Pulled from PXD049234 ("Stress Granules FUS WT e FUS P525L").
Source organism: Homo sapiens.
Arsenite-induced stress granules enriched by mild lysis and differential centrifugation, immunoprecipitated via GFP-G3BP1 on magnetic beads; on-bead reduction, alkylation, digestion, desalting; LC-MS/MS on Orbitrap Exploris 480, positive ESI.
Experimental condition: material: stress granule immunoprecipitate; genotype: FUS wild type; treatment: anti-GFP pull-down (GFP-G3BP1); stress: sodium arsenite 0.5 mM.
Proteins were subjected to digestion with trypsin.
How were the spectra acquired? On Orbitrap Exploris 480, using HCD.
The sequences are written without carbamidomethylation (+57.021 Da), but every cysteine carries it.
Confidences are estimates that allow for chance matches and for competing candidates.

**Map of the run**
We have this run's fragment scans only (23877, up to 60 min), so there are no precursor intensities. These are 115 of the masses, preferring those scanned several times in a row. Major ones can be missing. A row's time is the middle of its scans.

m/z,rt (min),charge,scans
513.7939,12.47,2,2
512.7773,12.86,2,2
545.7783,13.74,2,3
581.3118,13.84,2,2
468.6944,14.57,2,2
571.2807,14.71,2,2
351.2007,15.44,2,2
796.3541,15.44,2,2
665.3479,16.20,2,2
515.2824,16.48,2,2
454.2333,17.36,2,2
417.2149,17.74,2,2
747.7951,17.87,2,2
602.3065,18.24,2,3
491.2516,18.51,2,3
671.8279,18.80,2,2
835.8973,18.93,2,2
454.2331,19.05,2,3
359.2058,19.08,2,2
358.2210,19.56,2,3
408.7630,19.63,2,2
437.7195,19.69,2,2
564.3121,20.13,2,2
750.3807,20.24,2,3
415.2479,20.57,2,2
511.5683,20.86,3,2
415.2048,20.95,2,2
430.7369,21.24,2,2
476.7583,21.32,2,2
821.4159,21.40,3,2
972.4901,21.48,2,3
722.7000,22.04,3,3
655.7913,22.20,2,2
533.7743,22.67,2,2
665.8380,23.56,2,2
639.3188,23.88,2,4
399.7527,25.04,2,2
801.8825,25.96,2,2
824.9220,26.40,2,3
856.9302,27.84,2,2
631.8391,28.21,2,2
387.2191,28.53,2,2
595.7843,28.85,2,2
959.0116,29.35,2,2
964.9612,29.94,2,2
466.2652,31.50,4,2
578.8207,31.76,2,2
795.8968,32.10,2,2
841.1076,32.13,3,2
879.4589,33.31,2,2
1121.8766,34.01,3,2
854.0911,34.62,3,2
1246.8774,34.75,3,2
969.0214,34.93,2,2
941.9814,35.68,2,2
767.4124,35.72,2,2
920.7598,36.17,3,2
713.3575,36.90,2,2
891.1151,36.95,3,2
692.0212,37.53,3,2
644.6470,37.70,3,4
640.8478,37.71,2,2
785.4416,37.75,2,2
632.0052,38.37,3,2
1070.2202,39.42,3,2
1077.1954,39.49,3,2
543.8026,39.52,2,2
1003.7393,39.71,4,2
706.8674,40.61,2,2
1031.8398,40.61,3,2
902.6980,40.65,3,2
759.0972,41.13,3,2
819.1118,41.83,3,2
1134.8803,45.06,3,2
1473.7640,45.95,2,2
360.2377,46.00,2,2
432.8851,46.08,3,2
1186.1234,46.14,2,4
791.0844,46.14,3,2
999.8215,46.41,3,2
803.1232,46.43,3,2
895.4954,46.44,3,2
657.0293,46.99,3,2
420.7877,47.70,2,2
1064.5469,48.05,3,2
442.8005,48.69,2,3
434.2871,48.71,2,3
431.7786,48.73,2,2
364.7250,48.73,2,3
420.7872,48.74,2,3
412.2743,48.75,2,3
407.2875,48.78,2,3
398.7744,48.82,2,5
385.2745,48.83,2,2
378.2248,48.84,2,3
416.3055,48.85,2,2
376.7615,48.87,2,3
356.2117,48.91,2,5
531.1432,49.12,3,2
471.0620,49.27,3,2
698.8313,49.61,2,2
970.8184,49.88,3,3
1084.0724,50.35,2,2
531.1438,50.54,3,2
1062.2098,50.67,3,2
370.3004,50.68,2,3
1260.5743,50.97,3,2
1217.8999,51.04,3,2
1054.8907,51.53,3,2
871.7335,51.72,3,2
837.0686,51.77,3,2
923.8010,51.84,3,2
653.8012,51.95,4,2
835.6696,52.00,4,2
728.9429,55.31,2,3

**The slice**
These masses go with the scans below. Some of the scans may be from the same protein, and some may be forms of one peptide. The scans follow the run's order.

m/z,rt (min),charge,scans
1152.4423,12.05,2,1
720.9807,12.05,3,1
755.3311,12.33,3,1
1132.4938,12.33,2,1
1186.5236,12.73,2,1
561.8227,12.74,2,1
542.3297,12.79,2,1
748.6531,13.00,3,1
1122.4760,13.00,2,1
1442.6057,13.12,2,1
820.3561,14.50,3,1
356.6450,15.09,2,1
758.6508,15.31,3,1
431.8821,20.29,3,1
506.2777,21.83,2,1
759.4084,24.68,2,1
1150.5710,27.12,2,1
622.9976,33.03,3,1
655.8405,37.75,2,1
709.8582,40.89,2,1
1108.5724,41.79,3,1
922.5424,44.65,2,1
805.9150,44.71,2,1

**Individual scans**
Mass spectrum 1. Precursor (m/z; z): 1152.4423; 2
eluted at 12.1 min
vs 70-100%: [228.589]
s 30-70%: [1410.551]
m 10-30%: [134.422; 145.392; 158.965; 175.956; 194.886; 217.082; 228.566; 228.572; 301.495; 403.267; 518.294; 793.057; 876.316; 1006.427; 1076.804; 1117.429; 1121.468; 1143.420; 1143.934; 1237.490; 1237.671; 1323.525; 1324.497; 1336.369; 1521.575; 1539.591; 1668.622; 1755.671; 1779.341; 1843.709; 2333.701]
Best candidate: ASESSSSEESSDDDDEEDQKK - very likely, 90%
Protein: Nucleolar and coiled-body phosphoprotein 1 (NOLC1, Q14978)
Fragment ions:
ion	m/z
int SE	217.082
y3	403.267
y4	518.294
b9-H2O	876.316
y8	1006.427
y9	1121.468
precursor-H2O 2+	1143.420
precursor-NH3 2+	1143.934
y11	1323.525
y12	1410.551
y13-H2O	1521.575
y13	1539.591
y14	1668.622
y15	1755.671

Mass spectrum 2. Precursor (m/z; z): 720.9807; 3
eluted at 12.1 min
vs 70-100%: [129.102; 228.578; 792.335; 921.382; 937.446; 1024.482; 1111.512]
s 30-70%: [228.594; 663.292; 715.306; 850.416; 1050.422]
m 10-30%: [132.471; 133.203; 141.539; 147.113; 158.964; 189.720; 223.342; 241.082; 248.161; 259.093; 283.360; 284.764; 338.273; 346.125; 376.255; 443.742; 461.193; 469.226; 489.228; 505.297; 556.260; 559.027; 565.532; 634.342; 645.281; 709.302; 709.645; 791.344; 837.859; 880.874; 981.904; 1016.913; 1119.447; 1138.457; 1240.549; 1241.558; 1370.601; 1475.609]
Best candidate: KADSSSSEEESSSSEEEKTK - near certain, 99%
Protein: Nucleolar and coiled-body phosphoprotein 1 (NOLC1, Q14978)
Fragment ions:
ion	m/z
y1-H2O	129.102
y1	147.113
int EE-H2O	241.082
y2	248.161
int EE	259.093
int SEE	346.125
y3	376.255
b9 2+	461.193
y8 2+	469.226
b5	489.228
y4	505.297
y10 2+	556.260
y5	634.342
b7-H2O	645.281
b7	663.292
precursor-NH3 3+	715.306
b8	792.335
y7	850.416
b9	921.382
y8	937.446
y19 2+	1016.913
y9	1024.482
b10	1050.422
y10	1111.512
b11-H2O	1119.447
y11	1240.549
y11 iso1	1241.558

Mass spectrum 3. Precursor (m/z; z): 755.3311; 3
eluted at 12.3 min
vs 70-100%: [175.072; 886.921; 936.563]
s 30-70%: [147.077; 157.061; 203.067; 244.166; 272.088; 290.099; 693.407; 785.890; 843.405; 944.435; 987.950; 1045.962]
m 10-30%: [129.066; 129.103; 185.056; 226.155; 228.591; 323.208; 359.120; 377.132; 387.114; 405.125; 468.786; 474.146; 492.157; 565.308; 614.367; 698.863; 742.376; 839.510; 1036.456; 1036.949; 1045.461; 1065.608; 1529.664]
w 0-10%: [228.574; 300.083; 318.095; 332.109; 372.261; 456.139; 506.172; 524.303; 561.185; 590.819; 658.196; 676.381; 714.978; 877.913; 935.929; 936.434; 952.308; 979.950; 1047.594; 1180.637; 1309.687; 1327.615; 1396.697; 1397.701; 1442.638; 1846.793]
Best candidate: SSDSDSDSSSEDEPPKNQKPK - near certain, 99%
Protein: Nucleolar and coiled-body phosphoprotein 1 (NOLC1, Q14978)
Fragment ions:
ion	m/z
y1-H2O	129.103
a2	147.077
b2-H2O	157.061
b2	175.072
int SD-H2O	185.056
int SD	203.067
y2-H2O	226.155
y2	244.166
b3-H2O	272.088
b3	290.099
int DSD-H2O	300.083
int DSD	318.095
int PPK	323.208
int SED	332.109
b4-H2O	359.120
y3	372.261
b4	377.132
int SDSD	405.125
y8 2+	468.786
b5-H2O	474.146
b5	492.157
y9-H2O 2+	524.303
b6-H2O	561.185
int PPKNQ	565.308
y10 2+	590.819
y5	614.367
int PPKNQK	693.407
y12 2+	698.863
y13 2+	742.376
y14 2+	785.890
y7	839.510
y15 2+	843.405
y16-H2O 2+	877.913
y16 2+	886.921
y17-NH3 2+	935.929
y17-NH3 2+ iso1	936.434
y8	936.563
y17 2+	944.435
y18 2+	987.950
y19-H2O 2+	1036.456
y19-NH3 2+	1036.949
y19 2+	1045.461
y19 2+ iso1	1045.962
y9-H2O	1047.594
y9	1065.608
y10	1180.637
y11	1309.687

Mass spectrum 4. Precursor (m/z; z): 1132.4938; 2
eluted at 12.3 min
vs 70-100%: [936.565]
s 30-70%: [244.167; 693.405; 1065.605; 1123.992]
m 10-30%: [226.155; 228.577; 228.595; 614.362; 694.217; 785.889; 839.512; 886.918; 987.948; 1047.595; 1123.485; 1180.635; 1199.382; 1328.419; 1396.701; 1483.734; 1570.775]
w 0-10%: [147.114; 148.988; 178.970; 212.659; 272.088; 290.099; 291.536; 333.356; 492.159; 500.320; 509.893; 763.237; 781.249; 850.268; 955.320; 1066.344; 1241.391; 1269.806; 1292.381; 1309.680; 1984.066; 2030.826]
Same neutral mass as scan 3, in a different charge state and at about the same time. Shared peaks include that scan's y7, y8, y9, y10, y11, y14 2+, y16 2+ and y18 2+.
Best candidate: SSDSDSDSSSEDEPPKNQKPK - near certain, 99%
Protein: Nucleolar and coiled-body phosphoprotein 1 (NOLC1, Q14978)
Fragment ions:
ion	m/z
y1	147.114
y2-H2O	226.155
y2	244.167
b3-H2O	272.088
b3	290.099
b5	492.159
y4	500.320
y5	614.362
int PPKNQK	693.405
b7	694.217
b8-H2O	763.237
b8	781.249
y14 2+	785.889
y7	839.512
b9-H2O	850.268
y16 2+	886.918
y8	936.565
b10	955.320
y18 2+	987.948
y9-H2O	1047.595
y9	1065.605
b11-H2O	1066.344
precursor-H2O 2+	1123.485
precursor-NH3 2+	1123.992
y10	1180.635
b12	1199.382
y11	1309.680
b13	1328.419
y12	1396.701
y13	1483.734
y14	1570.775

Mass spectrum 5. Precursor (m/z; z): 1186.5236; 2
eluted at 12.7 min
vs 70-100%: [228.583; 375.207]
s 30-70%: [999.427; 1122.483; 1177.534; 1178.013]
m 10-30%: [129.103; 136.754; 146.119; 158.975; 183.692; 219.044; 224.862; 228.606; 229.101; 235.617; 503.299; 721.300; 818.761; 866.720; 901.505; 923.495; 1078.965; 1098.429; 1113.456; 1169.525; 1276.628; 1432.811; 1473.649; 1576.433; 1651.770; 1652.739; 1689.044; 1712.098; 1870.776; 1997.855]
Best candidate: KSSSSEDSSSDEEEEQKKPMK - very likely, 90%
Protein: Nucleolar and coiled-body phosphoprotein 1 (NOLC1, Q14978)
Fragment ions:
ion	m/z
y1-H2O	129.103
int PM	229.101
y3	375.207
y4	503.299
b7	721.300
b18 2+	999.427
y19 2+	1078.965
b20 2+	1113.456
y20 2+	1122.483
precursor-H2O 2+	1177.534
precursor-NH3 2+	1178.013
y14	1651.770
b18	1997.855

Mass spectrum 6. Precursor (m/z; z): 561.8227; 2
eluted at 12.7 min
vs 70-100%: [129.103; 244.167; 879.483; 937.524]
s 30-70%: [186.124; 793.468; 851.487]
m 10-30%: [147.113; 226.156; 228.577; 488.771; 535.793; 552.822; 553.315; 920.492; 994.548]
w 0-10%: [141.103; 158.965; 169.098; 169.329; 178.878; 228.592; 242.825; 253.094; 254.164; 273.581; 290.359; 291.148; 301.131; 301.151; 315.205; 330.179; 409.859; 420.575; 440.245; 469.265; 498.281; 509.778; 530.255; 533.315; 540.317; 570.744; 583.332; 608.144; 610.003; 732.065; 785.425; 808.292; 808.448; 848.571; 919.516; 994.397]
Best candidate: GKGSPRPQAPK - near certain, 99%
Protein: Nucleolar and coiled-body phosphoprotein 1 (NOLC1, Q14978)
Fragment ions:
ion	m/z
y1-H2O	129.103
y1	147.113
b2-NH3	169.098
b2	186.124
y2-H2O	226.156
y2	244.167
int PR	254.164
y3	315.205
b4	330.179
b9 2+	440.245
y9 2+	469.265
b10 2+	488.771
y10 2+	533.315
y5	540.317
precursor-H2O 2+	552.822
precursor-NH3 2+	553.315
b6	583.332
y7	793.468
b8	808.448
a9	851.487
b9	879.483
y9-H2O	919.516
y9-NH3	920.492
y9	937.524

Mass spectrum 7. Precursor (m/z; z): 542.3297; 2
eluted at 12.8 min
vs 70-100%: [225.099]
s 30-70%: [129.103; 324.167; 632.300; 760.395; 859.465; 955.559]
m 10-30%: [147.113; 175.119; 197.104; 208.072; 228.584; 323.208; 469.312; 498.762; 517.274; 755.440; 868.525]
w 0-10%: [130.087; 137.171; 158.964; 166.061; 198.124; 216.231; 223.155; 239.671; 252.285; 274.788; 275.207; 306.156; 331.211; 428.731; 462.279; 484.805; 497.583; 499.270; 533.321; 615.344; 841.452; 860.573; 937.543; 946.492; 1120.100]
Best candidate: KSLGTQPPKK - near certain, 99%
Protein: Nucleolar and coiled-body phosphoprotein 1 (NOLC1, Q14978)
Fragment ions:
ion	m/z
y1-H2O	129.103
y1-NH3	130.087
y1	147.113
b2-H2O	198.124
y2	275.207
int PPK	323.208
y4	469.312
precursor-H2O 2+	533.321
b6	615.344
y7	755.440
y8	868.525
b9	937.543
y9	955.559

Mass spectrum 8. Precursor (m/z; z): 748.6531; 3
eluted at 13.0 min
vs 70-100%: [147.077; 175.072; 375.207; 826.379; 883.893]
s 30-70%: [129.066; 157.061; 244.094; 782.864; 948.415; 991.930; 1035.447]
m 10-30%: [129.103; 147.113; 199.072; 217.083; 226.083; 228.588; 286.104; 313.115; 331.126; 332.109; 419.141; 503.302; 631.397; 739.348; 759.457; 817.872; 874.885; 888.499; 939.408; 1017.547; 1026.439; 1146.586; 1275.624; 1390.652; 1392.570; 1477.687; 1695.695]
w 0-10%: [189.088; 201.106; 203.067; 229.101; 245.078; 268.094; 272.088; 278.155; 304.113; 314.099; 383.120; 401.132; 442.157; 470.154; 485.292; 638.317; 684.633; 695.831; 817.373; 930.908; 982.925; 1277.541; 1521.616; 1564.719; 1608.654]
Best candidate: SSSSEDSSSDEEEEQKKPMK - near certain, 99%
Protein: Nucleolar and coiled-body phosphoprotein 1 (NOLC1, Q14978)
Fragment ions:
ion	m/z
y1-H2O	129.103
a2	147.077
y1	147.113
b2-H2O	157.061
b2	175.072
int SE-CO	189.088
int SE-H2O	199.072
int PM-CO	201.106
int DS	203.067
int SE	217.083
int PM	229.101
b3-H2O	244.094
int ED	245.078
y2	278.155
int SSE-H2O	286.104
int SSE	304.113
int SED-H2O	314.099
b4-H2O	331.126
int SED	332.109
y3	375.207
int SSED	419.141
y4-H2O	485.292
y4	503.302
y5	631.397
y10 2+	638.317
y11 2+	695.831
y12 2+	739.348
y6	759.457
y13 2+	782.864
y14-H2O 2+	817.373
y14-NH3 2+	817.872
y14 2+	826.379
y15-H2O 2+	874.885
y15 2+	883.893
y7	888.499
y16-H2O 2+	939.408
y16 2+	948.415
y17-H2O 2+	982.925
y17 2+	991.930
y8	1017.547
y18-H2O 2+	1026.439
y18 2+	1035.447
y9	1146.586
y10	1275.624
y11	1390.652
y12	1477.687
y13	1564.719

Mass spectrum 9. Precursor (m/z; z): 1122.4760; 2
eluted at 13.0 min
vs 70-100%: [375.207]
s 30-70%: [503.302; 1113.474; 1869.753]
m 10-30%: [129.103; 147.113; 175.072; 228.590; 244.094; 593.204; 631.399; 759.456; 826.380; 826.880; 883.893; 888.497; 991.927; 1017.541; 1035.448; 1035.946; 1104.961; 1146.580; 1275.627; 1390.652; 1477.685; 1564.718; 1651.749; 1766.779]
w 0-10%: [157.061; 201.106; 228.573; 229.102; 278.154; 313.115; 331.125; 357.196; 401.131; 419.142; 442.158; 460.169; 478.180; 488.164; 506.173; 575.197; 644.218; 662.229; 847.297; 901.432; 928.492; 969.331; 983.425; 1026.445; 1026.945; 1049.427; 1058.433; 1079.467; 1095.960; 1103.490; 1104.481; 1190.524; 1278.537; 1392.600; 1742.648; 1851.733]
Same neutral mass as scan 8, in a different charge state and at about the same time. Recurring here: that scan's y10, y11, y12, y13, y14 2+, y15 2+, y17 2+ and y18 2+.
Best candidate: SSSSEDSSSDEEEEQKKPMK - near certain, 99%
Protein: Nucleolar and coiled-body phosphoprotein 1 (NOLC1, Q14978)
Fragment ions:
ion	m/z
y1-H2O	129.103
y1	147.113
b2-H2O	157.061
b2	175.072
int PM-CO	201.106
int PM	229.102
b3-H2O	244.094
y2	278.154
b4-H2O	331.125
y3-H2O	357.196
y3	375.207
int SSED	419.142
b5-H2O	460.169
b5	478.180
y4	503.302
b6-H2O	575.197
b6	593.204
y5	631.399
b7-H2O	662.229
y6	759.456
y14 2+	826.380
y14 2+ iso1	826.880
y15 2+	883.893
y7	888.497
b10	969.331
y17-NH3 2+	983.425
y17 2+	991.927
y8	1017.541
y18-H2O 2+	1026.445
y18-H2O 2+ iso1	1026.945
y18 2+	1035.448
y18 2+ iso1	1035.946
b19 2+	1049.427
precursor-H2O 2+	1113.474
y9	1146.580
y10	1275.627
y11	1390.652
y12	1477.685
y13	1564.718
y14	1651.749
y15	1766.779
b17-H2O	1851.733
b17	1869.753

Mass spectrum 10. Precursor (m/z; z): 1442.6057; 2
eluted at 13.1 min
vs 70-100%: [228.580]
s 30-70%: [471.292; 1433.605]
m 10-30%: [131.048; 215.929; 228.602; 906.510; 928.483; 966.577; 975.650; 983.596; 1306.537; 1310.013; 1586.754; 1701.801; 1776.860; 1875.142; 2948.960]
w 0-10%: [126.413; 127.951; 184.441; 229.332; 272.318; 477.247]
Compared with scan 1, this peptide measures about 580.33 Da heavier. Moved by the same mass: that scan's y3 to 983.596 (y8 here), y8 to 1586.754 (y13 here), y9 to 1701.801 (y14 here).
Best candidate: ASESSSSEESSDDDDEEDQKKQPVQK - toss-up, 60%
Protein: Nucleolar and coiled-body phosphoprotein 1 (NOLC1, Q14978), if the peptide is right
Fragment ions:
ion	m/z
y4	471.292
y8-NH3	966.577
y8	983.596
precursor-H2O 2+	1433.605
y13	1586.754
y14	1701.801

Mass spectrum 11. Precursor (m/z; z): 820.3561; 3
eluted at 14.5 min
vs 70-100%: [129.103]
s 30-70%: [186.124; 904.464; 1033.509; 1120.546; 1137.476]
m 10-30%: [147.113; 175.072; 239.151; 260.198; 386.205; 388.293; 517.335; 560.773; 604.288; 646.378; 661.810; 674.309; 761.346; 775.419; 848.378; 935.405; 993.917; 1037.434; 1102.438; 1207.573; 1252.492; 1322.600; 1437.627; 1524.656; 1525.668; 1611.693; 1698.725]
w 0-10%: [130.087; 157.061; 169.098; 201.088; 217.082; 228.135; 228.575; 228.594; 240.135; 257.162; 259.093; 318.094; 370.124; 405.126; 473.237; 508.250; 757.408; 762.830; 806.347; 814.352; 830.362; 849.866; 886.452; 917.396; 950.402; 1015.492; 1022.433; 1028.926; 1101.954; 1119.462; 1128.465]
Best candidate: GKAESSNSSSSDDSSEEEEEKLK - near certain, 99%
Protein: Nucleolar and coiled-body phosphoprotein 1 (NOLC1, Q14978)
Fragment ions:
ion	m/z
y1-H2O	129.103
y1-NH3	130.087
y1	147.113
int SS-H2O	157.061
b2-NH3	169.098
int SS	175.072
b2	186.124
int AE	201.088
int ES	217.082
b3-H2O	239.151
b3-NH3	240.135
b3	257.162
int EE	259.093
y2	260.198
int SDD	318.094
b4	386.205
y3	388.293
int SSDD	405.126
b5	473.237
y8-H2O 2+	508.250
y4	517.335
y9 2+	560.773
y10 2+	604.288
y5	646.378
y11 2+	661.810
b7	674.309
y6-H2O	757.408
b8	761.346
y13 2+	762.830
y6	775.419
y14 2+	806.347
precursor-H2O 3+	814.352
b9-H2O	830.362
b9	848.378
y15 2+	849.866
y7-H2O	886.452
y7	904.464
b10-H2O	917.396
b10	935.405
y17 2+	950.402
y18 2+	993.917
y8-H2O	1015.492
b11	1022.433
y19-NH3 2+	1028.926
y8	1033.509
y19 2+	1037.434
y20 2+	1101.954
b12-H2O	1119.462
y9	1120.546
y21-H2O 2+	1128.465
b12	1137.476
y10	1207.573
b13	1252.492
y11	1322.600
y12	1437.627
y13	1524.656
y13 iso1	1525.668
y14	1611.693
y15	1698.725

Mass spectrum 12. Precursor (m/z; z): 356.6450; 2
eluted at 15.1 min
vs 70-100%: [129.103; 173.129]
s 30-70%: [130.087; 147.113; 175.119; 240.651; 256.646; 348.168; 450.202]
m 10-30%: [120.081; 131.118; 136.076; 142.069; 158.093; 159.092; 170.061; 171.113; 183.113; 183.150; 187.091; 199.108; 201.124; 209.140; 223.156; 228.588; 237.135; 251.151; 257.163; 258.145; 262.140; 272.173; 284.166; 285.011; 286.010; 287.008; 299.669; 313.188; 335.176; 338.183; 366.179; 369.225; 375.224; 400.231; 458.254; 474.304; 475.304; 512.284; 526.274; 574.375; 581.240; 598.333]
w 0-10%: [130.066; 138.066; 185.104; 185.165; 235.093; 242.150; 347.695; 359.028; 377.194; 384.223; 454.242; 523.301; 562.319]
Best candidate: no reliable match

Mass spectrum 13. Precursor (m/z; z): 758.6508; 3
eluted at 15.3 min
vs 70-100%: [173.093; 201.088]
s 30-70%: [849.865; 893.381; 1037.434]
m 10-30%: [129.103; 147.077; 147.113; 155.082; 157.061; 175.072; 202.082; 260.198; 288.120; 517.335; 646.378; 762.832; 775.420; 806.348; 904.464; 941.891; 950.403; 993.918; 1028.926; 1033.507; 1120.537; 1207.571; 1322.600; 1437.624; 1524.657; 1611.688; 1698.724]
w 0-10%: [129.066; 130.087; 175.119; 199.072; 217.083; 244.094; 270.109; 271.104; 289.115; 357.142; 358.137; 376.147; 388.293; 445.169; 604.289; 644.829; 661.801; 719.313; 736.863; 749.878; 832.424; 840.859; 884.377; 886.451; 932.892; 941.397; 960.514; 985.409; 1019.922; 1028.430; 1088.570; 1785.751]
Against scan 11, the neutral mass is about 185.12 Da lighter. Shared peaks include that scan's y13 2+, y14, y14 2+, y15, y15 2+, y17 2+, y18 2+ and y19 2+. Moved by the same mass: that scan's b4 to 201.088 (b2 here), b5 to 288.120 (b3 here).
Best candidate: AESSNSSSSDDSSEEEEEKLK - near certain, 99%
Protein: Nucleolar and coiled-body phosphoprotein 1 (NOLC1, Q14978)
Fragment ions:
ion	m/z
y1-H2O	129.103
y1-NH3	130.087
int SS-CO	147.077
y1	147.113
int SS-H2O	157.061
a2	173.093
int SS	175.072
int ES-H2O	199.072
b2	201.088
int SN	202.082
int ES	217.083
y2	260.198
b3-H2O	270.109
int SSN-H2O	271.104
b3	288.120
int SSN	289.115
b4-H2O	357.142
int SSNS	376.147
y3	388.293
y4	517.335
y10 2+	604.289
y5	646.378
y11 2+	661.801
y12 2+	719.313
y13 2+	762.832
y6	775.420
y14 2+	806.348
y15-H2O 2+	840.859
y15 2+	849.865
y16-H2O 2+	884.377
y7-H2O	886.451
y16 2+	893.381
y7	904.464
y17-H2O 2+	941.397
y17-NH3 2+	941.891
y17 2+	950.403
y18-NH3 2+	985.409
y18 2+	993.918
y19-H2O 2+	1028.430
y19-NH3 2+	1028.926
y8	1033.507
y19 2+	1037.434
y9	1120.537
y10	1207.571
y11	1322.600
y12	1437.624
y13	1524.657
y14	1611.688
y15	1698.724
y16	1785.751

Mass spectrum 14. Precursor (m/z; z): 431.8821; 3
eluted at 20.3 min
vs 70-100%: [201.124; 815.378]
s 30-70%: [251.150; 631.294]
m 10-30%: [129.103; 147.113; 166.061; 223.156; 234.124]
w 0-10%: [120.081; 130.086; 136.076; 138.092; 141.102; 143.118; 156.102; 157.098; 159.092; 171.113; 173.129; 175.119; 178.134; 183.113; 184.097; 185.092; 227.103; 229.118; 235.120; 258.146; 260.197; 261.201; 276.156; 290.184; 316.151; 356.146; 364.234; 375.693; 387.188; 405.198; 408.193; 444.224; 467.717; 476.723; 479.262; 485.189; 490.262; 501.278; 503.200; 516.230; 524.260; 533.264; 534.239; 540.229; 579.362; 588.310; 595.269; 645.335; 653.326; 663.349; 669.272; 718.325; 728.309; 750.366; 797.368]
Best candidate: DLLHPSPEEEK - near certain, 99%
Protein: Small ribosomal subunit protein eS27 (RPS27, P42677)
Fragment ions:
ion	m/z
y1-H2O	129.103
y1-NH3	130.086
y1	147.113
int PS-CO	157.098
int PS	185.092
a2	201.124
int LH-CO	223.156
int PE	227.103
b2	229.118
int HP	235.120
int LH	251.150
y2-H2O	258.146
y2	276.156
y5 2+	316.151
int PEE	356.146
int LLH	364.234
y3-H2O	387.188
y3	405.198
y7 2+	408.193
y8-H2O 2+	467.717
y8 2+	476.723
b4	479.262
int PEEE	485.189
y4-H2O	516.230
y9-H2O 2+	524.260
y9 2+	533.264
y4	534.239
int PSPEE	540.229
y5	631.294
b6-H2O	645.335
b6	663.349
int PSPEEE	669.272
y6	718.325
y7-H2O	797.368
y7	815.378

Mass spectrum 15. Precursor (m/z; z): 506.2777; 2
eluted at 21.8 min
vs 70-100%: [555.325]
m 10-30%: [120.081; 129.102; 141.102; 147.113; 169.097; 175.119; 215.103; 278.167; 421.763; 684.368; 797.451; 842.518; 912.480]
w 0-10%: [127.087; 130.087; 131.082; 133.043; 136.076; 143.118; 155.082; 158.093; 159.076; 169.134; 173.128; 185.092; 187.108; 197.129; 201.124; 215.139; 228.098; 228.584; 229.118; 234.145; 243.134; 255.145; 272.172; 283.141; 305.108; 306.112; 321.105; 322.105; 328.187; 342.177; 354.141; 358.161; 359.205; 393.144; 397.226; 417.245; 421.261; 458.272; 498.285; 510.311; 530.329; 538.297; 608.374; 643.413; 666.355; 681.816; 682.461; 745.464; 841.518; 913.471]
Best candidate: VDLEPVSPR - near certain, 99%
Protein: Nck-associated protein 5-like (NCKAP5L, Q9HCH0)
Fragment ions:
ion	m/z
y1-NH3	158.093
int PV-CO	169.134
y1	175.119
int SP	185.092
a2	187.108
int PV	197.129
int DL-CO	201.124
b2	215.103
int LE-CO	215.139
int DL	229.118
int LE	243.134
y2-NH3	255.145
y2	272.172
y5 2+	278.167
b3	328.187
y3-NH3	342.177
int DLE	358.161
y3	359.205
y4	458.272
y5-NH3	538.297
y5	555.325
y6-H2O	666.355
y6	684.368
y7	797.451
y8	912.480

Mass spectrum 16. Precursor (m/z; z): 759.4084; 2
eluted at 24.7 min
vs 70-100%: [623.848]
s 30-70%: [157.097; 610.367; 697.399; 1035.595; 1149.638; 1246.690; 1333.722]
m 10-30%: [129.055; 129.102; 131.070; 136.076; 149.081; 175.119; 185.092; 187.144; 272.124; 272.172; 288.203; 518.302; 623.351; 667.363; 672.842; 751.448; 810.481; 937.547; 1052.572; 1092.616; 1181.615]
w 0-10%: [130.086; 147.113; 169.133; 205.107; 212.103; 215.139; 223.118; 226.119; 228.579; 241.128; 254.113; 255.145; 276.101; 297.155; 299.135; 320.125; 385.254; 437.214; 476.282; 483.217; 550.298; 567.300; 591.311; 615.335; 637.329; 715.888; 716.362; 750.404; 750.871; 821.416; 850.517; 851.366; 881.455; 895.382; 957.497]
Best candidate: SPSPGGPQLSPQLPR - near certain, 99%
Protein: Nck-associated protein 5-like (NCKAP5L, Q9HCH0)
Fragment ions:
ion	m/z
a2	157.097
y1	175.119
b2	185.092
int PGG	212.103
int PQ	226.119
b3-H2O	254.113
y2-NH3	255.145
b3	272.124
y2	272.172
int SPGG	299.135
y3	385.254
int PGGPQ	437.214
b6	483.217
y9 2+	518.302
int PGGPQL	550.298
y5	610.367
y12-NH3 2+	615.335
y12 2+	623.848
y13 2+	667.363
y6	697.399
y14 2+	715.888
precursor-H2O 2+	750.404
y7	810.481
b9	821.416
y9	1035.595
y10	1092.616
y11	1149.638
y12	1246.690
y13	1333.722

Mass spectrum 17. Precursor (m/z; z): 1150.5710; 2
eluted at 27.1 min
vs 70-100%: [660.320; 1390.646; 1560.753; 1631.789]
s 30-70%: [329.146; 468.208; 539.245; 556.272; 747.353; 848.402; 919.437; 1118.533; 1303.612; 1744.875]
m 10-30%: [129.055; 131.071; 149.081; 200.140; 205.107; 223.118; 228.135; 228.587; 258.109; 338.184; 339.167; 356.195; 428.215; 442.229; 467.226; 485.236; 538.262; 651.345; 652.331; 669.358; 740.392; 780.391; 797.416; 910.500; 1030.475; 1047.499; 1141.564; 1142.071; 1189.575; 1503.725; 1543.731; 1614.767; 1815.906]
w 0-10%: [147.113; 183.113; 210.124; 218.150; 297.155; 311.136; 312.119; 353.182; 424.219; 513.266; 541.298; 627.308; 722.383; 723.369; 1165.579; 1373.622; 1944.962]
Best candidate: QVQEAIAGISNAAQATSPTDEAK - near certain, 99%
Protein: Catenin alpha-2 (CTNNA2, P26232)
Fragment ions:
ion	m/z
y1	147.113
a2	200.140
b2-H2O	210.124
y2	218.150
b2	228.135
int QE	258.109
int QEA-H2O	311.136
int QEA	329.146
b3-H2O	338.184
b3-NH3	339.167
b3	356.195
int VQEA	428.215
int QEAI	442.229
b4-H2O	467.226
b4-NH3	468.208
b4	485.236
b5-H2O	538.262
b5-NH3	539.245
b5	556.272
b6-H2O	651.345
b6-NH3	652.331
y6	660.320
b6	669.358
b7-H2O	722.383
b7-NH3	723.369
b7	740.392
y7	747.353
b8-NH3	780.391
b8	797.416
y8	848.402
b9	910.500
y9	919.437
y10-NH3	1030.475
y10	1047.499
y11	1118.533
precursor-H2O 2+	1141.564
precursor-H2O 2+ iso1	1142.071
b12-NH3	1165.579
y12	1189.575
y13	1303.612
y14-NH3	1373.622
y14	1390.646
y15	1503.725
y16-NH3	1543.731
y16	1560.753
y17-NH3	1614.767
y17	1631.789
y18	1744.875
y19	1815.906
y20	1944.962

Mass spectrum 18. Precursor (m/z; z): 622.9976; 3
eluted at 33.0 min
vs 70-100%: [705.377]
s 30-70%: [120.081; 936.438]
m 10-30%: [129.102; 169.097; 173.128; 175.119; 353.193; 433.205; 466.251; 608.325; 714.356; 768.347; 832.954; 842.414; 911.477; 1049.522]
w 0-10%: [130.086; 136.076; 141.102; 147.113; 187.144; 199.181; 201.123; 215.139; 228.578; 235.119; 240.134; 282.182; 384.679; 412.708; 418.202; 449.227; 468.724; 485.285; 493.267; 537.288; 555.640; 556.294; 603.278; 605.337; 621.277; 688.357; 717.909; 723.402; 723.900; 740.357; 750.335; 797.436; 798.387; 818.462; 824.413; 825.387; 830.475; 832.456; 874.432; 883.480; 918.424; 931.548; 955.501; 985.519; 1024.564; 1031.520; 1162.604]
Best candidate: HPSMPAFPALLPAAPGHR - near certain, 99%
Protein: Nck-associated protein 5-like (NCKAP5L, Q9HCH0)
Fragment ions:
ion	m/z
F immonium	120.081
int PA-CO	141.102
int PA	169.097
y1	175.119
b2	235.119
int PAA	240.134
int PAL	282.182
y7 2+	353.193
b7 2+	384.679
b8 2+	433.205
y4-NH3	449.227
y4	466.251
b9 2+	468.724
y5	537.288
y6	608.325
b6	621.277
y7-NH3	688.357
y7	705.377
a7	740.357
b7-H2O	750.335
b7	768.347
y8	818.462
b9-H2O	918.424
y9	931.548
b9	936.438
b10-H2O	1031.520
b10	1049.522
b11	1162.604

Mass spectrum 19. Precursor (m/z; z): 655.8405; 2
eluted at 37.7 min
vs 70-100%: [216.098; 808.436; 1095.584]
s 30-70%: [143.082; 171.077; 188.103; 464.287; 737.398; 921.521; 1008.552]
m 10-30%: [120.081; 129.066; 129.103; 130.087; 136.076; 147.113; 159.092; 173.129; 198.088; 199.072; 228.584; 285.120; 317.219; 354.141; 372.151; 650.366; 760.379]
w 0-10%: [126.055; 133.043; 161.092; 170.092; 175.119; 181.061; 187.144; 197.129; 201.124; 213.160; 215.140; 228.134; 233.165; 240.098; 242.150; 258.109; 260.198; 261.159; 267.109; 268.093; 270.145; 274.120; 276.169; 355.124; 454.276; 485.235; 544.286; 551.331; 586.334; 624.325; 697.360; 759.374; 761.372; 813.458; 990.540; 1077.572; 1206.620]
Best candidate: NTSSIASWFGLK - near certain, 99%
Protein: Nck-associated protein 5-like (NCKAP5L, Q9HCH0)
Fragment ions:
ion	m/z
F immonium	120.081
y1-H2O	129.103
y1-NH3	130.087
y1	147.113
W immonium	159.092
int SI-CO	173.129
a2	188.103
b2-H2O	198.088
b2-NH3	199.072
int SI	201.124
b2	216.098
y2	260.198
int SW	274.120
b3-H2O	285.120
y3	317.219
b4-H2O	372.151
y4	464.287
b5-H2O	485.235
y5	650.366
y6	737.398
y7	808.436
y8	921.521
y9-H2O	990.540
y9	1008.552
y10-H2O	1077.572
y10	1095.584

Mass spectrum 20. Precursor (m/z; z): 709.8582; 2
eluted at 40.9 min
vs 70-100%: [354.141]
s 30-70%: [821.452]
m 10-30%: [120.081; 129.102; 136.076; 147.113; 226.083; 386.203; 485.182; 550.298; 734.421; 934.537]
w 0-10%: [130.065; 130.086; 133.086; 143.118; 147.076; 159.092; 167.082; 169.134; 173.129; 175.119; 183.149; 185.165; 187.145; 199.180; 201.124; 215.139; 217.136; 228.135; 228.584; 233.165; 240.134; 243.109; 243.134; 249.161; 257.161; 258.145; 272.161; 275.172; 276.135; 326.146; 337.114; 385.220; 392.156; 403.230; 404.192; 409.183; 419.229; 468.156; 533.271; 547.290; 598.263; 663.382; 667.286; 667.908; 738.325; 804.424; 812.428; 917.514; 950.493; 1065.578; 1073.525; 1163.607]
Best candidate: (-17.03)-QNQMLSALFQQK - near certain, 99%
Protein: Nck-associated protein 5-like (NCKAP5L, Q9HCH0)
Fragment ions:
ion	m/z
F immonium	120.081
y1-H2O	129.102
y1-NH3	130.086
y1	147.113
int LS-CO	173.129
int LS	201.124
b2	226.083
int NQ	243.109
y2-H2O	257.161
y2-NH3	258.145
int LSA	272.161
y2	275.172
int FQ	276.135
a3	326.146
b3-NH3	337.114
b3	354.141
y3-H2O	385.220
y3-NH3	386.203
y3	403.230
int FQQ	404.192
int SALF	419.229
b4-NH3	468.156
b4	485.182
y4-NH3	533.271
y4	550.298
b5	598.263
y5	663.382
b6-H2O	667.286
y6	734.421
b7-H2O	738.325
y7-NH3	804.424
y7	821.452
y8-NH3	917.514
y8	934.537
y9	1065.578

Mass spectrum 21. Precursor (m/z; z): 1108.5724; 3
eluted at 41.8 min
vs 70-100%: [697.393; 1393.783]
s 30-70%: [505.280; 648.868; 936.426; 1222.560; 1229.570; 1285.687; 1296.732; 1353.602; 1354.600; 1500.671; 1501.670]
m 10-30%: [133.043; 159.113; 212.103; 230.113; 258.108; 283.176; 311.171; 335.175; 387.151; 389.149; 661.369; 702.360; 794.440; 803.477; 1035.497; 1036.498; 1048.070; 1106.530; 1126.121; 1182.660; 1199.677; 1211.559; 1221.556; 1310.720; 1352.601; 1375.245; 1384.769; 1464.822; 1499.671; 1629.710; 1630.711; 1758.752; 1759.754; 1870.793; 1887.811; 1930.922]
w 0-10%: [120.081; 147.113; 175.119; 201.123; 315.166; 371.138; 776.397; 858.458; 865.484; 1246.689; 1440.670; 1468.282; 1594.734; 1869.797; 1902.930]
Best candidate: EVCWEQQLRPGGPGPPAAPPPALDALSPFLR - near certain, 99%
Protein: Nck-associated protein 5-like (NCKAP5L, Q9HCH0)
Fragment ions:
ion	m/z
F immonium	120.081
C(cam) immonium	133.043
y1	175.119
a2	201.123
int PGG	212.103
int EQ	258.108
b3-H2O	371.138
b3	389.149
y12 2+	648.868
y13 2+	697.393
y7	803.477
y17 2+	865.484
y22 2+	1048.070
y23 2+	1126.121
y24 2+	1182.660
y11	1199.677
b9-H2O	1211.559
b9	1229.570
y25 2+	1246.689
y12	1296.732
y26 2+	1310.720
y27 2+	1375.245
y13	1393.783
b12	1440.670
y14	1464.822
y28 2+	1468.282
b14	1594.734
a18	1902.930
b18	1930.922
Probably co-isolated: AASVQEEFMDAVCDGVGLGMK/2 at m/z 1107.50, with y1 147.113, b3 230.113, y3 335.175, y5 505.280, y7 661.369, y8 776.397, y9 936.426, y10 1035.497, y11 1106.530, y12 1221.556, y13 1352.601, y14 1499.671

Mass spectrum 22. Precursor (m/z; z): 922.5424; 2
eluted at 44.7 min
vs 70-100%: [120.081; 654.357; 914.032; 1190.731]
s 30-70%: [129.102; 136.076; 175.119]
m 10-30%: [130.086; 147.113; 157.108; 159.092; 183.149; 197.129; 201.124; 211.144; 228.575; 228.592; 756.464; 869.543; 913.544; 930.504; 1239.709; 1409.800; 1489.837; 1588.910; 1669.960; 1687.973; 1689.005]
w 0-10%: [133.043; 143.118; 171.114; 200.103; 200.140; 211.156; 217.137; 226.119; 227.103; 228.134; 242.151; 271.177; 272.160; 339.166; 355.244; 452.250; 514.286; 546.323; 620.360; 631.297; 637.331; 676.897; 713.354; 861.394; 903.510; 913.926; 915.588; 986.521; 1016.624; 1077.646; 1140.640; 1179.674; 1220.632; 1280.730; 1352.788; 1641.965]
Best candidate: RVVPSDLYPLVLGFLR - near certain, 99%
Protein: Nucleolar and coiled-body phosphoprotein 1 (NOLC1, Q14978)
Fragment ions:
ion	m/z
F immonium	120.081
Y immonium	136.076
y1-H2O	157.108
y1	175.119
int PL-CO	183.149
int VP	197.129
int PL	211.144
y2-NH3	271.177
b3	355.244
b9 2+	514.286
b11 2+	620.360
b6-NH3	637.331
b6	654.357
b12 2+	676.897
precursor-H2O 2+	913.544
precursor-NH3 2+	914.032
b8	930.504
y9	1077.646
b10	1140.640
y10	1190.731
b11	1239.709
b12	1352.788
b13	1409.800
y13	1489.837
y14	1588.910
a15	1641.965
b15	1669.960
y15	1687.973
Probably co-isolated: LGFFTTYFLPLANTLK/2 at m/z 923.51, with y1 147.113, b2 171.114, y5 546.323, y7 756.464, y8 869.543, y10 1179.674, y11 1280.730

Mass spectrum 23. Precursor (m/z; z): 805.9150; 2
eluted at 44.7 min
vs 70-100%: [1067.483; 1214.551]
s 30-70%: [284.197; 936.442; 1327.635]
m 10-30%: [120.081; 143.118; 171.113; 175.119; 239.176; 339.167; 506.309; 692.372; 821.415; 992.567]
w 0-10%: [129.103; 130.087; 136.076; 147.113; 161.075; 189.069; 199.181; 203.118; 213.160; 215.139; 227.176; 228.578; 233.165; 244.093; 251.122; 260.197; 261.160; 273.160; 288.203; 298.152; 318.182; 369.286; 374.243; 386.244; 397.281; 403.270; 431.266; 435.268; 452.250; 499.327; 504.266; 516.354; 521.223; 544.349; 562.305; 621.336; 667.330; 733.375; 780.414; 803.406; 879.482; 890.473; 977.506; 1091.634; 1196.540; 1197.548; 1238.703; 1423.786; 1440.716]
Best candidate: GLLLFMDEADAFLR - near certain, 99%
Protein: ATPase family AAA domain-containing protein 3B (ATAD3B, Q5T9A4)
Fragment ions:
ion	m/z
F immonium	120.081
a2	143.118
b2	171.113
y1	175.119
int LL-CO	199.181
int LL	227.176
int LF-CO	233.165
int LF	261.160
b3	284.197
y2	288.203
a4	369.286
int LLF	374.243
b4	397.281
y3	435.268
y4	506.309
a5	516.354
b5	544.349
y5	621.336
y6	692.372
y7-H2O	803.406
y7	821.415
y8	936.442
y9	1067.483
y10-H2O	1196.540
y10-H2O iso1	1197.548
y10	1214.551
y11	1327.635
y12	1440.716
Probably co-isolated: GMGGAFVLVLYDEIK/2 at m/z 806.43, with y1 147.113, b2 189.069, y2 260.197, y4 504.266, y5 667.330, b8 733.375, y6 780.414, y7 879.482, y8 992.567, y9 1091.634, y10 1238.703, y13 1423.786

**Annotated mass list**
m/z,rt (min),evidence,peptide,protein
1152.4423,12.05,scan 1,ASESSSSEESSDDDDEEDQKK,NOLC1
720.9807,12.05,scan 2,KADSSSSEEESSSSEEEKTK,NOLC1
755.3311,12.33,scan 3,SSDSDSDSSSEDEPPKNQKPK,NOLC1
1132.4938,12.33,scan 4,SSDSDSDSSSEDEPPKNQKPK,NOLC1
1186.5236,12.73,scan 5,KSSSSEDSSSDEEEEQKKPMK,NOLC1
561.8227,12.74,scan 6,GKGSPRPQAPK,NOLC1
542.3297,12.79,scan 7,KSLGTQPPKK,NOLC1
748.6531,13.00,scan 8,SSSSEDSSSDEEEEQKKPMK,NOLC1
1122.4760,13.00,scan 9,SSSSEDSSSDEEEEQKKPMK,NOLC1
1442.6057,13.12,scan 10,ASESSSSEESSDDDDEEDQKKQPVQK (uncertain),"NOLC1, if the peptide is right"
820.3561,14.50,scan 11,GKAESSNSSSSDDSSEEEEEKLK,NOLC1
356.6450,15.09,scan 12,unknown,-
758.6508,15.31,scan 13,AESSNSSSSDDSSEEEEEKLK,NOLC1
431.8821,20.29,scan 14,DLLHPSPEEEK,RPS27
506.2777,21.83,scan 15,VDLEPVSPR,NCKAP5L
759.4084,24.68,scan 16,SPSPGGPQLSPQLPR,NCKAP5L
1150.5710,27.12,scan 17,QVQEAIAGISNAAQATSPTDEAK,CTNNA2
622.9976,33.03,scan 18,HPSMPAFPALLPAAPGHR,NCKAP5L
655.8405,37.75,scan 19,NTSSIASWFGLK,NCKAP5L
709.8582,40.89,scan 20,(-17.03)-QNQMLSALFQQK,NCKAP5L
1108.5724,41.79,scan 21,EVCWEQQLRPGGPGPPAAPPPALDALSPFLR,NCKAP5L
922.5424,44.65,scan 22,RVVPSDLYPLVLGFLR,NOLC1
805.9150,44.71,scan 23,GLLLFMDEADAFLR,ATAD3B

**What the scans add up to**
- Scans 1, 2, 3, 4, 5, 6, 7, 8, 9, 11, 13 and 22: 10 peptides of Nucleolar and coiled-body phosphoprotein 1 (NOLC1, Q14978). These scans cover residues 8-23, 123-143, 166-186, 263-283, 302-311, 420-439 and 512-545 of its 699 residues. Scan 10 may belong here too.
- Scans 15, 16, 18, 19, 20 and 21: 6 peptides of Nck-associated protein 5-like (NCKAP5L, Q9HCH0). These scans cover residues 96-107, 155-185, 468-482, 761-769, 913-924 and 1192-1209 of its 1334 residues.